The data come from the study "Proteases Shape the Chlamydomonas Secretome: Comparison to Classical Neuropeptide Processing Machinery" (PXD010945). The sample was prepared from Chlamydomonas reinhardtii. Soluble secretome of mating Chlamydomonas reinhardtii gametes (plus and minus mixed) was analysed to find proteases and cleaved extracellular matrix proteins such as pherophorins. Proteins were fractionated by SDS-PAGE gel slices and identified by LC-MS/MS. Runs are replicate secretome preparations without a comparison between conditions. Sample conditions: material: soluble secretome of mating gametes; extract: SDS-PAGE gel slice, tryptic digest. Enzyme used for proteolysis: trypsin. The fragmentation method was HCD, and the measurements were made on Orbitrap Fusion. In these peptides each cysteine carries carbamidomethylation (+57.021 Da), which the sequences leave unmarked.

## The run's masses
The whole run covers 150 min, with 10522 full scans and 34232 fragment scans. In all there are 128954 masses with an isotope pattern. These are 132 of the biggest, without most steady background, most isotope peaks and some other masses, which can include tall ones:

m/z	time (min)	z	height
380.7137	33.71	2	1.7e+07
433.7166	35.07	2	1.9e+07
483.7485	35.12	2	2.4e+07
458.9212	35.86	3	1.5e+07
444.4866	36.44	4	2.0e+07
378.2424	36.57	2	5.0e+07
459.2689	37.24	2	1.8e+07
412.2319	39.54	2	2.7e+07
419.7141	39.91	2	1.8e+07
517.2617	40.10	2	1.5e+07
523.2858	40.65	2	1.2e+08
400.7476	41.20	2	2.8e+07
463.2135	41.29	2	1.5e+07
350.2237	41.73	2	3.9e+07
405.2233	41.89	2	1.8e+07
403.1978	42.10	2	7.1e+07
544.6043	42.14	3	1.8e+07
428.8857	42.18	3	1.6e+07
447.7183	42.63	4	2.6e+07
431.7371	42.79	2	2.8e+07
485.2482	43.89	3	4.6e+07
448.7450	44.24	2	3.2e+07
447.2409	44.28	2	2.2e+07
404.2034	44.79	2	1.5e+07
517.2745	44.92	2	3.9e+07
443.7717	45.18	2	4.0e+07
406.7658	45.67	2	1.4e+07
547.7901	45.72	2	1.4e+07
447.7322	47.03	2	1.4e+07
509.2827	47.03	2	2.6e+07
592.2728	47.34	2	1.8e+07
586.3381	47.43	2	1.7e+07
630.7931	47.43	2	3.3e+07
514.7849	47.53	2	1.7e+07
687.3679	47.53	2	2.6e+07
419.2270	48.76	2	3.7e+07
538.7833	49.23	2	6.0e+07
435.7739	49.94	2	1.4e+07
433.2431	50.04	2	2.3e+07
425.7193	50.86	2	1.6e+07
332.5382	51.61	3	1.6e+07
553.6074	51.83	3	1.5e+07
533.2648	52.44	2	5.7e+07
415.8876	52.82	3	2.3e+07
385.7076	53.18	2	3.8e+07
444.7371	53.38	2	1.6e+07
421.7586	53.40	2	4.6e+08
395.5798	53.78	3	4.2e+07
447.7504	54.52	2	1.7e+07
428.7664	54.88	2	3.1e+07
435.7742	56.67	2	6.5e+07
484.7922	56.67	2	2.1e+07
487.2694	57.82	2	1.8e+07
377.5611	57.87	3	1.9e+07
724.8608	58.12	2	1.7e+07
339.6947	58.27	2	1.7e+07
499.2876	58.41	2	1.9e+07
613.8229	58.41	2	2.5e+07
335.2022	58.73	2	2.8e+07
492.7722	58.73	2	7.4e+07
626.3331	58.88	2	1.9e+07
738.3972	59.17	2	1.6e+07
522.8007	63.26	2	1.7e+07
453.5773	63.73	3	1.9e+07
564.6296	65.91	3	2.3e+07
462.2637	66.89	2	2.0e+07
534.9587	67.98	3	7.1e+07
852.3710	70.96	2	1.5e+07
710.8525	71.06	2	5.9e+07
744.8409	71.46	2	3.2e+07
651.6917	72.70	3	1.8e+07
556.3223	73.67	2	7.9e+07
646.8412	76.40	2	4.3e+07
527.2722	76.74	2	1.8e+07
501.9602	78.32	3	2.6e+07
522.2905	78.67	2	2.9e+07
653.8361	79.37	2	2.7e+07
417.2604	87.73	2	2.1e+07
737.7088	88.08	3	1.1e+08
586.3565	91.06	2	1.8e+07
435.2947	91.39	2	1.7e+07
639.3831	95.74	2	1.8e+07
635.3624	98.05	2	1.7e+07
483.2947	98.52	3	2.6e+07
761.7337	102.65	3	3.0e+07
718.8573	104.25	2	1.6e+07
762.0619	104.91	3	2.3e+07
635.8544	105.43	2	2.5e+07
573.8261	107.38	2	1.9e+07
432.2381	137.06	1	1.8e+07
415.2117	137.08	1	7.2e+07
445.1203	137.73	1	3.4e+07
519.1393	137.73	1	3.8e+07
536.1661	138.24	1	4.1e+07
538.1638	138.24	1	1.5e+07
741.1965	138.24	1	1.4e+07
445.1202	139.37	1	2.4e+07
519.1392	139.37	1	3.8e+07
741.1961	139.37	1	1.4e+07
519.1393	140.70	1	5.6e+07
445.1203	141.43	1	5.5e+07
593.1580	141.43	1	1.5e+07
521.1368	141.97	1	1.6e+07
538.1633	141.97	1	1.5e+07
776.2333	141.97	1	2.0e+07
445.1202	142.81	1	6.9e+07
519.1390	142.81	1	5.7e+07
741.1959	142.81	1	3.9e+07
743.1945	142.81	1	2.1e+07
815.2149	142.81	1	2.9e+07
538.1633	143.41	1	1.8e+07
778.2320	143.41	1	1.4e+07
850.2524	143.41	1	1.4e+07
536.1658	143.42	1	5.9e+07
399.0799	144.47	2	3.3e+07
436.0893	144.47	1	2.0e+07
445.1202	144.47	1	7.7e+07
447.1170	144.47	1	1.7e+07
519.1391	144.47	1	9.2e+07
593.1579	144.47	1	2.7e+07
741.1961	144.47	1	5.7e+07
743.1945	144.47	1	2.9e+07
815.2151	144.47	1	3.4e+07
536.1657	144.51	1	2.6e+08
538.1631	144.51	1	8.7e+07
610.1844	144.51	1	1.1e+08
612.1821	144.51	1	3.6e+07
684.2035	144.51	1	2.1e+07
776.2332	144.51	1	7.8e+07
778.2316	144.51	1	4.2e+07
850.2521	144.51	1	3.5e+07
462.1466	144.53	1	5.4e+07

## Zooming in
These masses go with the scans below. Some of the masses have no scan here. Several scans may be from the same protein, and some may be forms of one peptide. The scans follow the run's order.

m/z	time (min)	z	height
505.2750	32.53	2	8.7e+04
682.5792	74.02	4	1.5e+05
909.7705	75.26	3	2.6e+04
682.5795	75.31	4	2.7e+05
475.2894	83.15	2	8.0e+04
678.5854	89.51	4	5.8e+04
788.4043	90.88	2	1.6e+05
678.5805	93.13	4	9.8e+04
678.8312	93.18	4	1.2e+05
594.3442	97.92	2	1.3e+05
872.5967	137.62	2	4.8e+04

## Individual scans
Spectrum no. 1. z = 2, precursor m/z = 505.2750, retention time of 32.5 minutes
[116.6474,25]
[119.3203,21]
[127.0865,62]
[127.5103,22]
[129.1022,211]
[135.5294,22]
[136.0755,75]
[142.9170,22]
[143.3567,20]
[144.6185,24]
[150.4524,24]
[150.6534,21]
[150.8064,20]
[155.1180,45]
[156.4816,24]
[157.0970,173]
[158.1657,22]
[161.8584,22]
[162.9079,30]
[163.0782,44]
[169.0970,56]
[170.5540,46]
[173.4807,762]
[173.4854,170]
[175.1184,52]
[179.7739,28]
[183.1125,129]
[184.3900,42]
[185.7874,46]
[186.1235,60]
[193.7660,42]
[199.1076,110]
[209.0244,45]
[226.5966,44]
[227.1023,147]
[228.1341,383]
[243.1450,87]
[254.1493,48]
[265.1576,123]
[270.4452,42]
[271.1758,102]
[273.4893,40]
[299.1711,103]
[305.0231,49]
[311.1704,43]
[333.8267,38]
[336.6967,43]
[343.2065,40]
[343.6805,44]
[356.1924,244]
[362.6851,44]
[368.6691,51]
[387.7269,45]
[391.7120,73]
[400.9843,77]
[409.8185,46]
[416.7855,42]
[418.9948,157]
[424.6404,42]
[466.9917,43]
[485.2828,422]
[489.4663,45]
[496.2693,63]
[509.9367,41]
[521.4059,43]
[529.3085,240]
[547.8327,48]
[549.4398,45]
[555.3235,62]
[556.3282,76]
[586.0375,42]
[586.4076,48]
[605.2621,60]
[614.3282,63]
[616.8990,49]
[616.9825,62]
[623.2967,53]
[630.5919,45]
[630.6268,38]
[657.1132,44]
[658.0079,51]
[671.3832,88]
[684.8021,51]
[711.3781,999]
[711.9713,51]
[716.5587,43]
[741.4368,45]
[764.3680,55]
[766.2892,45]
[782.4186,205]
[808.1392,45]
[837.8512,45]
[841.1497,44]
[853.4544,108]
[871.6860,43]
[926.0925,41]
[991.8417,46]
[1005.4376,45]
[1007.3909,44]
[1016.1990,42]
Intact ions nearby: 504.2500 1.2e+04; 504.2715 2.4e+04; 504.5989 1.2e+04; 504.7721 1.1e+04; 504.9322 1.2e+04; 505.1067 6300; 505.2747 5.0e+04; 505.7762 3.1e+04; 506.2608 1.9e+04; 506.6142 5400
Matched peaks: 711.3781 = y7 | 485.2828 = y5 | 228.1341 = b3 | 356.1924 = y7++ | 129.1022 = a2 | 782.4186 = y8 | 157.0970 = b2 | 853.4544 = y9 | 299.1711 = b4 | 271.1758 = a4 | 243.1450 = y5++ | 391.7120 = y8++ | 496.2693 = parent-H2O++ | 614.3282 = y6 | 175.1184 = y1 | 311.1704 = internal PAAA
Rank 1: GVAAPEPAAAR
Chance of being right: 0.99

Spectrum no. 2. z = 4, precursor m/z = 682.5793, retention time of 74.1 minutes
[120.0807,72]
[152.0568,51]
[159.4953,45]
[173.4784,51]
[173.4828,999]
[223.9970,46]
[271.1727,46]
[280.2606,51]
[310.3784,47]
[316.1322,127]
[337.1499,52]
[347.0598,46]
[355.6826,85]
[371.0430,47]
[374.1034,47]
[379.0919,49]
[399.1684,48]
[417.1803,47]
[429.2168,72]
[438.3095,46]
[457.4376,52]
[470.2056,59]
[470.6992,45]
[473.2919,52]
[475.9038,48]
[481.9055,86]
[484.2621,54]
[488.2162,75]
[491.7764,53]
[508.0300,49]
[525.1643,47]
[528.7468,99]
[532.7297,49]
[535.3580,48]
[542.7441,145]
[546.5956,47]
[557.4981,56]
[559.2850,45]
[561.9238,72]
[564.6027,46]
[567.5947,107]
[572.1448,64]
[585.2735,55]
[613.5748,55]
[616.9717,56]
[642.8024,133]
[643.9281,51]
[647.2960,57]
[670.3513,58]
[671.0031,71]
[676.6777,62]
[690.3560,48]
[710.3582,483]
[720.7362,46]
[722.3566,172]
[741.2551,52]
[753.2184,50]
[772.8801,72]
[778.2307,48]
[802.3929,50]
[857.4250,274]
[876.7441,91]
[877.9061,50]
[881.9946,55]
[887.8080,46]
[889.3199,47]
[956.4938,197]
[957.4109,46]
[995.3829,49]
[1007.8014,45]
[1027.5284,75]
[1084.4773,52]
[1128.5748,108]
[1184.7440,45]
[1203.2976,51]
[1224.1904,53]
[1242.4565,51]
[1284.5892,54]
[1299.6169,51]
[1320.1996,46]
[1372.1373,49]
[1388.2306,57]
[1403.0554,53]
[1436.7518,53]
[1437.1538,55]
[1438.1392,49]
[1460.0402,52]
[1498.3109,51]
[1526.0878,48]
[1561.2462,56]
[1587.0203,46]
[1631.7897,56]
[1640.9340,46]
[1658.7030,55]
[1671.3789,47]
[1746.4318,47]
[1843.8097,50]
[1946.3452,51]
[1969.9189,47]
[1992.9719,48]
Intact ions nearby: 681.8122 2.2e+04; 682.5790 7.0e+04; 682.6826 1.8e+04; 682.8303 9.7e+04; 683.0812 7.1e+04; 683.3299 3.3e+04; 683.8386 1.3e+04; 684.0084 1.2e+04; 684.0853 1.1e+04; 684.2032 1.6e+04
Matched peaks: 710.3582 = y6 | 857.4250 = y7 | 956.4938 = y8 | 722.3566 = y13++ | 542.7441 = b11++ | 642.8024 = b13++ | 316.1322 = internal PAM(+15.99) | 1128.5748 = y10 | 876.7441 = y25+++ | 481.9055 = y13+++ | 355.6826 = y6++ | 1027.5284 = y9 | 488.2162 = internal PAM(+15.99)TA | 429.2168 = y7++ | 772.8801 = y14++ | 120.0807 = imm F | 484.2621 = y4 | 1284.5892 = b13 | 1084.4773 = b11 | 690.3560 = y13-CH4SO++ | 417.1803 = internal TPAM(+15.99)
Rank 1: VGQQN(+0.98)GHASGFVTPAM(+15.99)TAVFPEAHTR
Chance of being right: 0.80

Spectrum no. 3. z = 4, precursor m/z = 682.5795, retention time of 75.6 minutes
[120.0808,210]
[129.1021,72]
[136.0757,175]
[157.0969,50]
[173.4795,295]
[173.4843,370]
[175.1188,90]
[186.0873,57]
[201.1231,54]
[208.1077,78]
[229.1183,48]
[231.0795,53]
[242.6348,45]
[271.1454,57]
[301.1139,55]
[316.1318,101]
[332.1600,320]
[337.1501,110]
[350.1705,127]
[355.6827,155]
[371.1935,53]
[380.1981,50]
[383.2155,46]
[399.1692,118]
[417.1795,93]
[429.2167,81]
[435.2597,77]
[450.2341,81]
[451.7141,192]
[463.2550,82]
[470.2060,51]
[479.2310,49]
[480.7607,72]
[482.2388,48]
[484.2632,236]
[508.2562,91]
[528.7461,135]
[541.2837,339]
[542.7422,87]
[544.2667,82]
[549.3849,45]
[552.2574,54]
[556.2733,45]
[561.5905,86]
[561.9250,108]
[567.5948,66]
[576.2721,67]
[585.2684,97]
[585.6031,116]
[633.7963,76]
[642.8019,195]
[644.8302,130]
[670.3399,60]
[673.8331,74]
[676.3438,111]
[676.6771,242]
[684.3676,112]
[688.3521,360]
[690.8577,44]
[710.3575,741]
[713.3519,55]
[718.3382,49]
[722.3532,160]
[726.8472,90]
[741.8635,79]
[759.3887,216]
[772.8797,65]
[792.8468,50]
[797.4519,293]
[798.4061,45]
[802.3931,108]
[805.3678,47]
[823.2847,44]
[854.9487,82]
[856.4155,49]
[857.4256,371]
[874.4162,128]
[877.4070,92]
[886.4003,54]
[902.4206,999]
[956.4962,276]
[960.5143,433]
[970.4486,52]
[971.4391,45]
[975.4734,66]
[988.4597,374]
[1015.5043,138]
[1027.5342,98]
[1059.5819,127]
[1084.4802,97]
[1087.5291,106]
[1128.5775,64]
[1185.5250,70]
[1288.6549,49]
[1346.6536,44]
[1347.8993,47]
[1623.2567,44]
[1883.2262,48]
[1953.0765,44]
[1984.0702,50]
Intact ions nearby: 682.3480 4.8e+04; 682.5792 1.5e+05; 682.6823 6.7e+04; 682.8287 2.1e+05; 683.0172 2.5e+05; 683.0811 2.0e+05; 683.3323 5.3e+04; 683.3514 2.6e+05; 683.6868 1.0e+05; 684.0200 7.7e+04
Matched peaks: 710.3575 = y6 | 857.4256 = y7 | 956.4962 = y8 | 484.2632 = y4 | 120.0808 = imm F | 642.8019 = b13++ | 722.3532 = y13++ | 355.6827 = y6++ | 316.1318 = internal PAM(+15.99) | 1027.5342 = y9 | 585.2684 = b6 | 1084.4802 = b11 | 417.1795 = internal TPAM(+15.99) | 877.4070 = b18-H2O++ | 175.1188 = y1 | 726.8472 = b15++ | 542.7422 = b11++ | 429.2167 = y7++ | 633.7963 = b13-H2O++ | 673.8331 = y12++ | 129.1021 = a2 | 772.8797 = y14++ | 1128.5775 = y10 | 713.3519 = y13-H2O++ | 301.1139 = internal QN(+0.98)G | 886.4003 = b18++ | 157.0969 = b2 | 718.3382 = b15-NH3++ | 242.6348 = y4++ | 1346.6536 = y12
Rank 1: VGQQN(+0.98)GHASGFVTPAM(+15.99)TAVFPEAHTR
Chance of being right: 0.90
Other contenders: VGQQ(+0.98)NGHASGFVTPAM(+15.99)TAVFPEAHTR (confidence 0.05)
The peaks do not settle the modification site.

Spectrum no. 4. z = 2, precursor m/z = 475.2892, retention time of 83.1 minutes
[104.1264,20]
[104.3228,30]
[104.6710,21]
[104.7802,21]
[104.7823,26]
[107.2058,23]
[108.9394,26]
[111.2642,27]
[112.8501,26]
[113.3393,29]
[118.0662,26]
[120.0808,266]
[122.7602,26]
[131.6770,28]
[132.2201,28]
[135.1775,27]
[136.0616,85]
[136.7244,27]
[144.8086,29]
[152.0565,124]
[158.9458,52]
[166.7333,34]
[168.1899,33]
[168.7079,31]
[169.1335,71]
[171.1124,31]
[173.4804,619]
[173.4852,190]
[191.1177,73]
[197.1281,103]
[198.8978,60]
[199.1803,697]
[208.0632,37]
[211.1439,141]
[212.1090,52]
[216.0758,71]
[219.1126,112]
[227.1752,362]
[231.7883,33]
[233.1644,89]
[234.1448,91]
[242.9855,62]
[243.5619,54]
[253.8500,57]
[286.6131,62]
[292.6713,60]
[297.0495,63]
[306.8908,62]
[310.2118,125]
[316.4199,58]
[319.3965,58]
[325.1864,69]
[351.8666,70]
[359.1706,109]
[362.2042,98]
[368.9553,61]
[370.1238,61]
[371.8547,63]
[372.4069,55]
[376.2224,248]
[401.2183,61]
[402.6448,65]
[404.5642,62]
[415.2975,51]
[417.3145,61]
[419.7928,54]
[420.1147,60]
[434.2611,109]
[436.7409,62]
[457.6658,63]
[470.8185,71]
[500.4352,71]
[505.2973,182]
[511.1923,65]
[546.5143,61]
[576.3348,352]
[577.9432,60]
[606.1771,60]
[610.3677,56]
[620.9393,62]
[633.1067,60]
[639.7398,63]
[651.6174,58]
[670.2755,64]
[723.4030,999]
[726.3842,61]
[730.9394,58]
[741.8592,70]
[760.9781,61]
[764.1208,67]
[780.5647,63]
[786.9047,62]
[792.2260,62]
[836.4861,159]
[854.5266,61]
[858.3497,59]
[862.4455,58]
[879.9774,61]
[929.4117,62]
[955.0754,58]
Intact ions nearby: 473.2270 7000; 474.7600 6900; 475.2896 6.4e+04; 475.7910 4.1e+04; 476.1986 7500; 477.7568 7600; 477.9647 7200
Matched peaks: 723.4030 = y7 | 199.1803 = a2 | 227.1752 = b2 | 576.3348 = y6 | 120.0808 = imm F | 505.2973 = y5 | 836.4861 = y8 | 434.2611 = y4 | 362.2042 = y7++ | 234.1448 = y2
Rank 1: LLFAASLSK
Chance of being right: 0.99

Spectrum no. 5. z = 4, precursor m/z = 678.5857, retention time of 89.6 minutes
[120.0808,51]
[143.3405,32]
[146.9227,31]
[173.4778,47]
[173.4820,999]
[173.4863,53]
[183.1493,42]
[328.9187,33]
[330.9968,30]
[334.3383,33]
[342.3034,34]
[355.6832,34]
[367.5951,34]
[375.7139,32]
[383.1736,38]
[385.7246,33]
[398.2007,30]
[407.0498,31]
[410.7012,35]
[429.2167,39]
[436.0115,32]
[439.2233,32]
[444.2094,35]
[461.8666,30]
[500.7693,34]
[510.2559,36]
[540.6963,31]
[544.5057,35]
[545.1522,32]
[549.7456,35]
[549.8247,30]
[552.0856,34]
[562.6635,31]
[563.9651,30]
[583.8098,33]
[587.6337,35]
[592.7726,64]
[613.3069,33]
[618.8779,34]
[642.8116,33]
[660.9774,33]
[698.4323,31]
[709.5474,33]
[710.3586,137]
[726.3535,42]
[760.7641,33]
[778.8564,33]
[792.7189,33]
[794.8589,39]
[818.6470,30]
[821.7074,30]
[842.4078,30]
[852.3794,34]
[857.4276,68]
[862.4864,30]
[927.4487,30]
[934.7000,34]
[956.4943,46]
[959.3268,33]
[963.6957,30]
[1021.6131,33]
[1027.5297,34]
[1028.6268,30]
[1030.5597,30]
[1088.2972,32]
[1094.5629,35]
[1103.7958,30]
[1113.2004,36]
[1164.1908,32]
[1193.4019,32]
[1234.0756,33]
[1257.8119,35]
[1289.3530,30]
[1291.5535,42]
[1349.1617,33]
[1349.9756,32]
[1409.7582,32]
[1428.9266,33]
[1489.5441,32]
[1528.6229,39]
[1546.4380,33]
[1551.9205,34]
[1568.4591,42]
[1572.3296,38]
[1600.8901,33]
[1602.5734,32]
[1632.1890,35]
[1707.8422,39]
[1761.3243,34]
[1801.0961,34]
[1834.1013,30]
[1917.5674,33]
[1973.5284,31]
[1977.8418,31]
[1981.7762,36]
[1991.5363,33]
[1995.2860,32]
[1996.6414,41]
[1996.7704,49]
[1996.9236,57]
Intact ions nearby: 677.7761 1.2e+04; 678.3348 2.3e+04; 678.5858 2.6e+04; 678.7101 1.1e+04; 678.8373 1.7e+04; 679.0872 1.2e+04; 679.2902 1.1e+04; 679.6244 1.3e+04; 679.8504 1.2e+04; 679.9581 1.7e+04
Matched peaks: 710.3586 = y6 | 857.4276 = y7 | 120.0808 = imm F | 956.4943 = y8 | 726.3535 = b15++ | 429.2167 = y7++ | 510.2559 = y14+++ | 1027.5297 = y9 | 355.6832 = y6++ | 613.3069 = y5 | 927.4487 = b19++ | 842.4078 = b17++
Rank 1: VGQQNGHASGFVTPAMTAVFPEAHTR with an M+1 precursor
Chance of being right: 0.90

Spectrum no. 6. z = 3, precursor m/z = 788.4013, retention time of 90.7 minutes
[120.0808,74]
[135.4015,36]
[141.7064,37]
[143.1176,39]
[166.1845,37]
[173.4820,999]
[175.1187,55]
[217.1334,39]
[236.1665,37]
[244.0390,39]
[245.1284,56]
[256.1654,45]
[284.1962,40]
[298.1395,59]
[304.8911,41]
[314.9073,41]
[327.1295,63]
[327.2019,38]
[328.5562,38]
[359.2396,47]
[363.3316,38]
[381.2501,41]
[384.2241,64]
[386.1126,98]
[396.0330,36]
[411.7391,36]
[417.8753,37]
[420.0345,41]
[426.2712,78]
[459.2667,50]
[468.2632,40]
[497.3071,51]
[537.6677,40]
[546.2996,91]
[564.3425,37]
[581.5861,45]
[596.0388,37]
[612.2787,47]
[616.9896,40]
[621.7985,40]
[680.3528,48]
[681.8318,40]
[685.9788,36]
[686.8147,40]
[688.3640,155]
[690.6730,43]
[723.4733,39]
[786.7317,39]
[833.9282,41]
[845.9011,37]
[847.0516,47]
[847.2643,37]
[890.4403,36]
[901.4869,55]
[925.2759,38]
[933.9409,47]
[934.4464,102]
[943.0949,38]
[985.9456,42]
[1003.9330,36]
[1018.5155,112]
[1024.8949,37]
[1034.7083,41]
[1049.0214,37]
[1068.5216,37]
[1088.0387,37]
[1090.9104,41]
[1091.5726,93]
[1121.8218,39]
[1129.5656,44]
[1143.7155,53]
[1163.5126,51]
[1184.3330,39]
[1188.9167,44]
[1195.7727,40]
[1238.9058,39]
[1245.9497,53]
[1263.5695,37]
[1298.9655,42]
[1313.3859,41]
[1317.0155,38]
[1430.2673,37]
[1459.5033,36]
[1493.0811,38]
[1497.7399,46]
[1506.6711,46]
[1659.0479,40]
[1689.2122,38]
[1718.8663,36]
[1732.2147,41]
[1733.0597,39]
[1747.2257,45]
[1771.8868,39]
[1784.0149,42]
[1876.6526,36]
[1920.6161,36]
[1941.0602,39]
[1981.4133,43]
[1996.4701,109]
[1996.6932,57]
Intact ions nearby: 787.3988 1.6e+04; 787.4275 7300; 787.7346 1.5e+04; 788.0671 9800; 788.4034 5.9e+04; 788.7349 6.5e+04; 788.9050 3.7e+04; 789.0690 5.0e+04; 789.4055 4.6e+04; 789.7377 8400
Matched peaks: 934.4464 = y19++ 13C | 546.2996 = y6 | 426.2712 = b5 | 175.1187 = y1 | 901.4869 = y10 | 497.3071 = b6 | 459.2667 = y5 | 933.9409 = y19++ | 1129.5656 = y12 | 284.1962 = b3 | 143.1176 = a2 | 1088.0387 = y23-H2O++
Rank 1: AVLAAAPNDPAGWNNLGNASGGLGR
Chance of being right: 0.90

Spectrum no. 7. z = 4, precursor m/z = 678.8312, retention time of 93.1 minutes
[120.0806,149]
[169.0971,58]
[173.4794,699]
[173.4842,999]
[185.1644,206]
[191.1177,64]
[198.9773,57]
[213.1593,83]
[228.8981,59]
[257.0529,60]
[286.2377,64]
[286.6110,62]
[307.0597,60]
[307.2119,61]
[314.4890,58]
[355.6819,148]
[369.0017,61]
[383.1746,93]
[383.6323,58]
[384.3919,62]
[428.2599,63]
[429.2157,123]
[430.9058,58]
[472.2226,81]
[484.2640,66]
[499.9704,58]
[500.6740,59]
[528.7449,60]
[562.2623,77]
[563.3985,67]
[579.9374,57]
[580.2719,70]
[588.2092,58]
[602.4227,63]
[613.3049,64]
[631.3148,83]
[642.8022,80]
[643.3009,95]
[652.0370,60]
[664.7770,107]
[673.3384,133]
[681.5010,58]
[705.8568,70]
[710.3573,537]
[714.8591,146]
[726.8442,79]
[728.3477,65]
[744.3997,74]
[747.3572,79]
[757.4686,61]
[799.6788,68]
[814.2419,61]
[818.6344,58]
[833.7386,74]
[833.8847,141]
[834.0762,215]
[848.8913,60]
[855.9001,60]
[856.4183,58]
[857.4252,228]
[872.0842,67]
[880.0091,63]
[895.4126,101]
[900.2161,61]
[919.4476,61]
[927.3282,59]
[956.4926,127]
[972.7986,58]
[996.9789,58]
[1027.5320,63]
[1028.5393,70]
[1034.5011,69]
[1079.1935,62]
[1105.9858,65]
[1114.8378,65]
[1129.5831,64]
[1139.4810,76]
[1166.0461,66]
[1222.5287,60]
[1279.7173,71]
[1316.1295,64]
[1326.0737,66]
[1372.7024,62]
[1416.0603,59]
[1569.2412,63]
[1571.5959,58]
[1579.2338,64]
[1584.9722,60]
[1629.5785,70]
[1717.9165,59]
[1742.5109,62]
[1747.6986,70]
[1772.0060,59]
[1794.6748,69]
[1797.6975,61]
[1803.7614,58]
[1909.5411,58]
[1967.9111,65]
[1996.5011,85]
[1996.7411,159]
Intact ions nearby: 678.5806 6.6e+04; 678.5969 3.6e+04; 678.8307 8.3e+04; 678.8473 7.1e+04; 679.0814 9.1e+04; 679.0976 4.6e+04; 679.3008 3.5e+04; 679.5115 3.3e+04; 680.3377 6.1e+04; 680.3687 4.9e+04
Matched peaks: 710.3573 = y6 | 857.4252 = y7 | 120.0806 = imm F | 355.6819 = y6++ | 833.8847 = b17-H2O++ | 956.4926 = y8 | 429.2157 = y7++ | 643.3009 = b13++ 13C | 642.8022 = b13++ | 726.8442 = b15++ | 1028.5393 = y9 13C | 484.2640 = y4 | 613.3049 = y5 | 1027.5320 = y9
Rank 1: VGQQN(+0.98)GHASGFVTPAMTAVFPEAHTR with an M+1 precursor
Chance of being right: 0.80

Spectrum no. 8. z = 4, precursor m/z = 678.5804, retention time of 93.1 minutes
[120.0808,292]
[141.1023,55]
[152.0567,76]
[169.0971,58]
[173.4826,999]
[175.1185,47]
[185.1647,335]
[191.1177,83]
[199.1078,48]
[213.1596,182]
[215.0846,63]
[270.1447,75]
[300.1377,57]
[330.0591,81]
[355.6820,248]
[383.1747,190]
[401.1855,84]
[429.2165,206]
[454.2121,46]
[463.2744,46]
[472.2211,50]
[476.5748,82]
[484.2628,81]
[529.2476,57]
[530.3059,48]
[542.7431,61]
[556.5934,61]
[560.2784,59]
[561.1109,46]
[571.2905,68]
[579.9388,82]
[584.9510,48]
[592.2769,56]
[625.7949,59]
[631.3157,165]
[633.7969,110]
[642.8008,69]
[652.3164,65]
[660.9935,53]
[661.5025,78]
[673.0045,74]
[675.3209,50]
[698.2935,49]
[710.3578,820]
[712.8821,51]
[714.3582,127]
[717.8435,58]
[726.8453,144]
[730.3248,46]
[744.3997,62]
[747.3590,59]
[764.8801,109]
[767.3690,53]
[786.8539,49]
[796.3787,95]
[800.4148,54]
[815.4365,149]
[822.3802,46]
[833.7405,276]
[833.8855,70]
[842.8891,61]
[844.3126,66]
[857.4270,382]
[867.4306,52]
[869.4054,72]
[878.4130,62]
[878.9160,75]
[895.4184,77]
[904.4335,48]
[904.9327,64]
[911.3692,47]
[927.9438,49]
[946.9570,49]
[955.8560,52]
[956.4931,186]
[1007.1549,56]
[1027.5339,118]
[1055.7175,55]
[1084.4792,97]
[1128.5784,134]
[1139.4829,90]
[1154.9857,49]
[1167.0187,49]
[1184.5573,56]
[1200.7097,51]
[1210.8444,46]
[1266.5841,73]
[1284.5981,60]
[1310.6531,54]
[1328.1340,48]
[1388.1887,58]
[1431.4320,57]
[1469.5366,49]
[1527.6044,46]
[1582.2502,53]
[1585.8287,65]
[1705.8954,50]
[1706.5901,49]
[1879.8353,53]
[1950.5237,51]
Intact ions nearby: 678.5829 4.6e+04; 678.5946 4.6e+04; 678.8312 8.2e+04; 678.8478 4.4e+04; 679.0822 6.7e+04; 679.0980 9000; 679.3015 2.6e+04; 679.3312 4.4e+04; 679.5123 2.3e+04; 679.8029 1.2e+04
Compared with scan 3, the neutral mass is about 16.00 Da lighter. The peaks in common include that scan's y4, y6, y6++, y7, y7++, y8, y9 and y10. Moved by the same mass, divided by the ion's charge: scan 3's b18++ to 878.4130, y13++ to 714.3582, y14++ to 764.8801.
Matched peaks: 710.3578 = y6 | 857.4270 = y7 | 120.0808 = imm F | 355.6820 = y6++ | 429.2165 = y7++ | 956.4931 = y8 | 726.8453 = b15++ | 1128.5784 = y10 | 714.3582 = y13++ | 1027.5339 = y9 | 633.7969 = b13-H2O++ | 764.8801 = y14++ | 1084.4792 = b11 | 401.1855 = internal TPAM | 476.5748 = y13+++ | 484.2628 = y4 | 270.1447 = internal TPA | 878.9160 = b18++ 13C | 1266.5841 = b13-H2O | 869.4054 = b18-H2O++ | 833.8855 = b17-H2O++ | 642.8008 = b13++ | 571.2905 = internal PAMTAV | 878.4130 = b18++ | 842.8891 = b17++ | 542.7431 = b11++ | 1284.5981 = b13 | 717.8435 = b15-H2O++ | 300.1377 = internal PAM | 592.2769 = b12++ | 472.2211 = internal PAMTA | 927.9438 = b19++ | 904.4335 = parent+++ | 175.1185 = y1
Rank 1: VGQQN(+0.98)GHASGFVTPAMTAVFPEAHTR
Chance of being right: 0.80

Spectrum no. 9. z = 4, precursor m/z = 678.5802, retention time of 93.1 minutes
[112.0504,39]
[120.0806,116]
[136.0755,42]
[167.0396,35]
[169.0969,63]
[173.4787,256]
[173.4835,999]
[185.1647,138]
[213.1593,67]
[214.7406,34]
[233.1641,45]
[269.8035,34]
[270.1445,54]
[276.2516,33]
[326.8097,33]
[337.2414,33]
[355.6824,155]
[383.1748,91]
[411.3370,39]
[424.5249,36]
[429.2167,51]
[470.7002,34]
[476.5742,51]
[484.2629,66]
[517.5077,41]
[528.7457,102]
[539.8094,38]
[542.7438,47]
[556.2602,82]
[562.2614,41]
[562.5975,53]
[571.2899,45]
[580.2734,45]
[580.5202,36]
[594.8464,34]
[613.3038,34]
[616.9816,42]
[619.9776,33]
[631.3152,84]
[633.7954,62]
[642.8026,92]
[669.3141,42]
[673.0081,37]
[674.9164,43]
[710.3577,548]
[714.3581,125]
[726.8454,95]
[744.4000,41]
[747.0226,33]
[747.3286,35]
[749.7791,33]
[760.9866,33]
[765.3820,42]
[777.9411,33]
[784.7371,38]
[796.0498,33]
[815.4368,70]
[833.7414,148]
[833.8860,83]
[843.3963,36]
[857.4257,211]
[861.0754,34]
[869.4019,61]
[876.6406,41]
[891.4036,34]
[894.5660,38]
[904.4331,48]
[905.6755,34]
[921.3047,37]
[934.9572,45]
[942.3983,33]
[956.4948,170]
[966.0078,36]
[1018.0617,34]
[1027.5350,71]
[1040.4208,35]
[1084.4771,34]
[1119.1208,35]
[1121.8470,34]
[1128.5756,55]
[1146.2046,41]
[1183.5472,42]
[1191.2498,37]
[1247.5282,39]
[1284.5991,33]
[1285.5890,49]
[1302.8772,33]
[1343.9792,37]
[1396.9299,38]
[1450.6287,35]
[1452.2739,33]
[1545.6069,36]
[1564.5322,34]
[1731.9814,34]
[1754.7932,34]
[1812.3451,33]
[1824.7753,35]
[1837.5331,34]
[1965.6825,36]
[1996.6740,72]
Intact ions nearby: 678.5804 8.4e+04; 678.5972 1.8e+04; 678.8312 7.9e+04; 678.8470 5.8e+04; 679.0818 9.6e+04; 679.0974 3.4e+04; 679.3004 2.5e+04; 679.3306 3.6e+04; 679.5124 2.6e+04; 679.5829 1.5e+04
Against scan 3, the neutral mass is about 16.00 Da lighter. Shared peaks include that scan's y4, y6, y6++, y7, y7++, y8, y9 and y10. Shifted by that mass, divided by the ion's charge: that scan's y13++ to 714.3581.
Matched peaks: 710.3577 = y6 | 857.4257 = y7 | 956.4948 = y8 | 355.6824 = y6++ | 714.3581 = y13++ | 120.0806 = imm F | 726.8454 = b15++ | 642.8026 = b13++ | 833.8860 = b17-H2O++ | 1027.5350 = y9 | 484.2629 = y4 | 633.7954 = b13-H2O++ | 869.4019 = b18-H2O++ | 1128.5756 = y10 | 270.1445 = internal TPA | 476.5742 = y13+++ | 429.2167 = y7++ | 904.4331 = parent+++ | 542.7438 = b11++ | 571.2899 = internal PAMTAV | 1183.5472 = b12 | 1084.4771 = b11 | 613.3038 = y5 | 1284.5991 = b13
Rank 1: VGQQN(+0.98)GHASGFVTPAMTAVFPEAHTR
Chance of being right: 0.80

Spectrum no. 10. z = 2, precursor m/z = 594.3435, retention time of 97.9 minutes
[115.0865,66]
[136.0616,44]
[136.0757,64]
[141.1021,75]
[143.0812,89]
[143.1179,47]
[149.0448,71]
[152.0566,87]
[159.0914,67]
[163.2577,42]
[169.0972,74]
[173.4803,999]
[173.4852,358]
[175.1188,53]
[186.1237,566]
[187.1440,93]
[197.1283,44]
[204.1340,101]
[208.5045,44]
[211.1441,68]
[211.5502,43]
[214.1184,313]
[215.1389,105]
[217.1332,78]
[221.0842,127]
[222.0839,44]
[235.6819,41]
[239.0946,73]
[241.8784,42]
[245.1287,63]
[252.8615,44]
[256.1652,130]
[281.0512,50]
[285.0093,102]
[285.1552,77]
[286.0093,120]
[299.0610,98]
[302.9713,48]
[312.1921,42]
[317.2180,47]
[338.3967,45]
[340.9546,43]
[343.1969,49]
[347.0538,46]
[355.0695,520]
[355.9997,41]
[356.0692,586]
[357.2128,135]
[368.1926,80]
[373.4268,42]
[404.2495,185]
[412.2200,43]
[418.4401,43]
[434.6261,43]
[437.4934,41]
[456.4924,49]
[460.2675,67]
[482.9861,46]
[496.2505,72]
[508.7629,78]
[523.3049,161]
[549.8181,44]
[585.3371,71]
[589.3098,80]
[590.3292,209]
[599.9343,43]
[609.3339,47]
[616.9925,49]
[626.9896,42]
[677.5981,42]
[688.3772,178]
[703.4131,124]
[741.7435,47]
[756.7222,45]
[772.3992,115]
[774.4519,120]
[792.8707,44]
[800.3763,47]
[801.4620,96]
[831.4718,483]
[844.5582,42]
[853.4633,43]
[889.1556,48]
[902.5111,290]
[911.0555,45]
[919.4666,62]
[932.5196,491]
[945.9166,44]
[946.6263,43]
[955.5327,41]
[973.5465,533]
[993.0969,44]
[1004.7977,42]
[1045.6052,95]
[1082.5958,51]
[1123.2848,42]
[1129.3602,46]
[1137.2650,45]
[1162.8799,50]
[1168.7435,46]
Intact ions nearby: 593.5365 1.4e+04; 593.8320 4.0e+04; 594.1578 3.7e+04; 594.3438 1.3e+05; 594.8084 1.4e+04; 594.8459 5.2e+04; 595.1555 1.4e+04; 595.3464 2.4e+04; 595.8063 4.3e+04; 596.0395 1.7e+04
Matched peaks: 186.1237 = y2-H2O | 932.5196 = y9 | 831.4718 = y8 | 590.3292 = y5 | 404.2495 = y4 | 523.3049 = y10++ | 357.2128 = b4 | 256.1652 = b3 | 703.4131 = y6 | 774.4519 = y7 | 204.1340 = y2 | 1045.6052 = y10 | 143.0812 = b2 | 585.3371 = parent-H2O++ | 159.0914 = imm W | 115.0865 = a2 | 343.1969 = internal ALTG | 317.2180 = y3 | 549.8181 = y11-H2O++ | 853.4633 = b9-H2O
Rank 1: AALTGALWSIGK
Chance of being right: 0.99
Looks chimeric with: NVATIVEWVR, charge 2, m/z 593.83; its peaks: 175.1188 = y1 | 214.1184 = b2 | 285.1552 = b3 | 460.2675 = y3 | 589.3098 = y4 | 688.3772 = y5 | 801.4620 = y6 | 902.5111 = y7 | 973.5465 = y8

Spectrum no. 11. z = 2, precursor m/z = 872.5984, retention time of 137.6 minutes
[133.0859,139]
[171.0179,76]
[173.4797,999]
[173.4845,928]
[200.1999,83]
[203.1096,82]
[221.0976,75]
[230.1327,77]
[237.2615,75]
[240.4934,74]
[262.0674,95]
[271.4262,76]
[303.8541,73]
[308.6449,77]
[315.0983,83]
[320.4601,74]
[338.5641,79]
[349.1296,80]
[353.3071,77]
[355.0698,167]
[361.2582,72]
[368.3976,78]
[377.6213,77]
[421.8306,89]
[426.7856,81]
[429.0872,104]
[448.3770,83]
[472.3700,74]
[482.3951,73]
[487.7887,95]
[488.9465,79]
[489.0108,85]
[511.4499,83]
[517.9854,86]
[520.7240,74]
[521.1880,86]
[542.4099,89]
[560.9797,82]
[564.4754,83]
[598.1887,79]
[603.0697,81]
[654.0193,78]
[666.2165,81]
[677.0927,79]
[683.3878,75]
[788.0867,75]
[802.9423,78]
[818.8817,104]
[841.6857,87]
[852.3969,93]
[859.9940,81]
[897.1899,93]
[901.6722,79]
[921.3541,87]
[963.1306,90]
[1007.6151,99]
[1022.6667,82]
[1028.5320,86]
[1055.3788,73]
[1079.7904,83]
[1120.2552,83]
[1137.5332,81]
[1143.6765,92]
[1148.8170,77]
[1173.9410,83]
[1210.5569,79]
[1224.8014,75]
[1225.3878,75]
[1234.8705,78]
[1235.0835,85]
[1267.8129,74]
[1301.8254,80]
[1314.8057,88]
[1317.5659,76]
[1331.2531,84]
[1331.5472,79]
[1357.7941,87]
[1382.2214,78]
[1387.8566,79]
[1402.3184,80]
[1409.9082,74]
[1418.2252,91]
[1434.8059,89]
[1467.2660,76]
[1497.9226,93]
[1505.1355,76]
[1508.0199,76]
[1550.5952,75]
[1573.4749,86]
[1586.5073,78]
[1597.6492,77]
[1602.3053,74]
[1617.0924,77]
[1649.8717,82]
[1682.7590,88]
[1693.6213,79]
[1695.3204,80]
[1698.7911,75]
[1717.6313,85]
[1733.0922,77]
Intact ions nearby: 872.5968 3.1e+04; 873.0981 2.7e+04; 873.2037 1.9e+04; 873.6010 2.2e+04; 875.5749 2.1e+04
Matched peaks: nothing assigned
Rank 1: no reliable match

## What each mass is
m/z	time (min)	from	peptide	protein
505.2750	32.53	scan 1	GVAAPEPAAAR	Uncharacterized protein (A0A2K3DRY6)
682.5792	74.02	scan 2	VGQQN(+0.98)GHASGFVTPAM(+15.99)TAVFPEAHTR (uncertain)	Serine hydroxymethyltransferase (A0A2K3DQH9), if the peptide is right
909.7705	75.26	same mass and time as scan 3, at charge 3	VGQQN(+0.98)GHASGFVTPAM(+15.99)TAVFPEAHTR (site uncertain)	Serine hydroxymethyltransferase (A0A2K3DQH9)
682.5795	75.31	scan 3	VGQQN(+0.98)GHASGFVTPAM(+15.99)TAVFPEAHTR (site uncertain)	Serine hydroxymethyltransferase (A0A2K3DQH9)
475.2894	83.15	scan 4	LLFAASLSK	Uncharacterized protein (A0A2K3DRY6)
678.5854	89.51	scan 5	VGQQNGHASGFVTPAMTAVFPEAHTR with an M+1 precursor	Serine hydroxymethyltransferase (A0A2K3DQH9)
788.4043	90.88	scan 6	AVLAAAPNDPAGWNNLGNASGGLGR	Uncharacterized protein (A0A2K3D588)
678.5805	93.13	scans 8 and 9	VGQQN(+0.98)GHASGFVTPAMTAVFPEAHTR (uncertain)	Serine hydroxymethyltransferase (A0A2K3DQH9), if the peptide is right
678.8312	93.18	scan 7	VGQQN(+0.98)GHASGFVTPAMTAVFPEAHTR with an M+1 precursor (uncertain)	Serine hydroxymethyltransferase (A0A2K3DQH9), if the peptide is right
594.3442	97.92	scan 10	AALTGALWSIGK	Uncharacterized protein (A0A2K3D588)
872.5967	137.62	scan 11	no label	-

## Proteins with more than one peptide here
- Scans 1 and 4: 2 peptides of Uncharacterized protein (CHLRE_05g230850v5, A0A2K3DRY6). These scans cover residues 88-107 of its 636 residues.
- Scans 6 and 10: 2 peptides of Uncharacterized protein (CHLRE_12g537550v5, A0A2K3D588). These scans cover residues 198-222 and 279-290 of its 338 residues.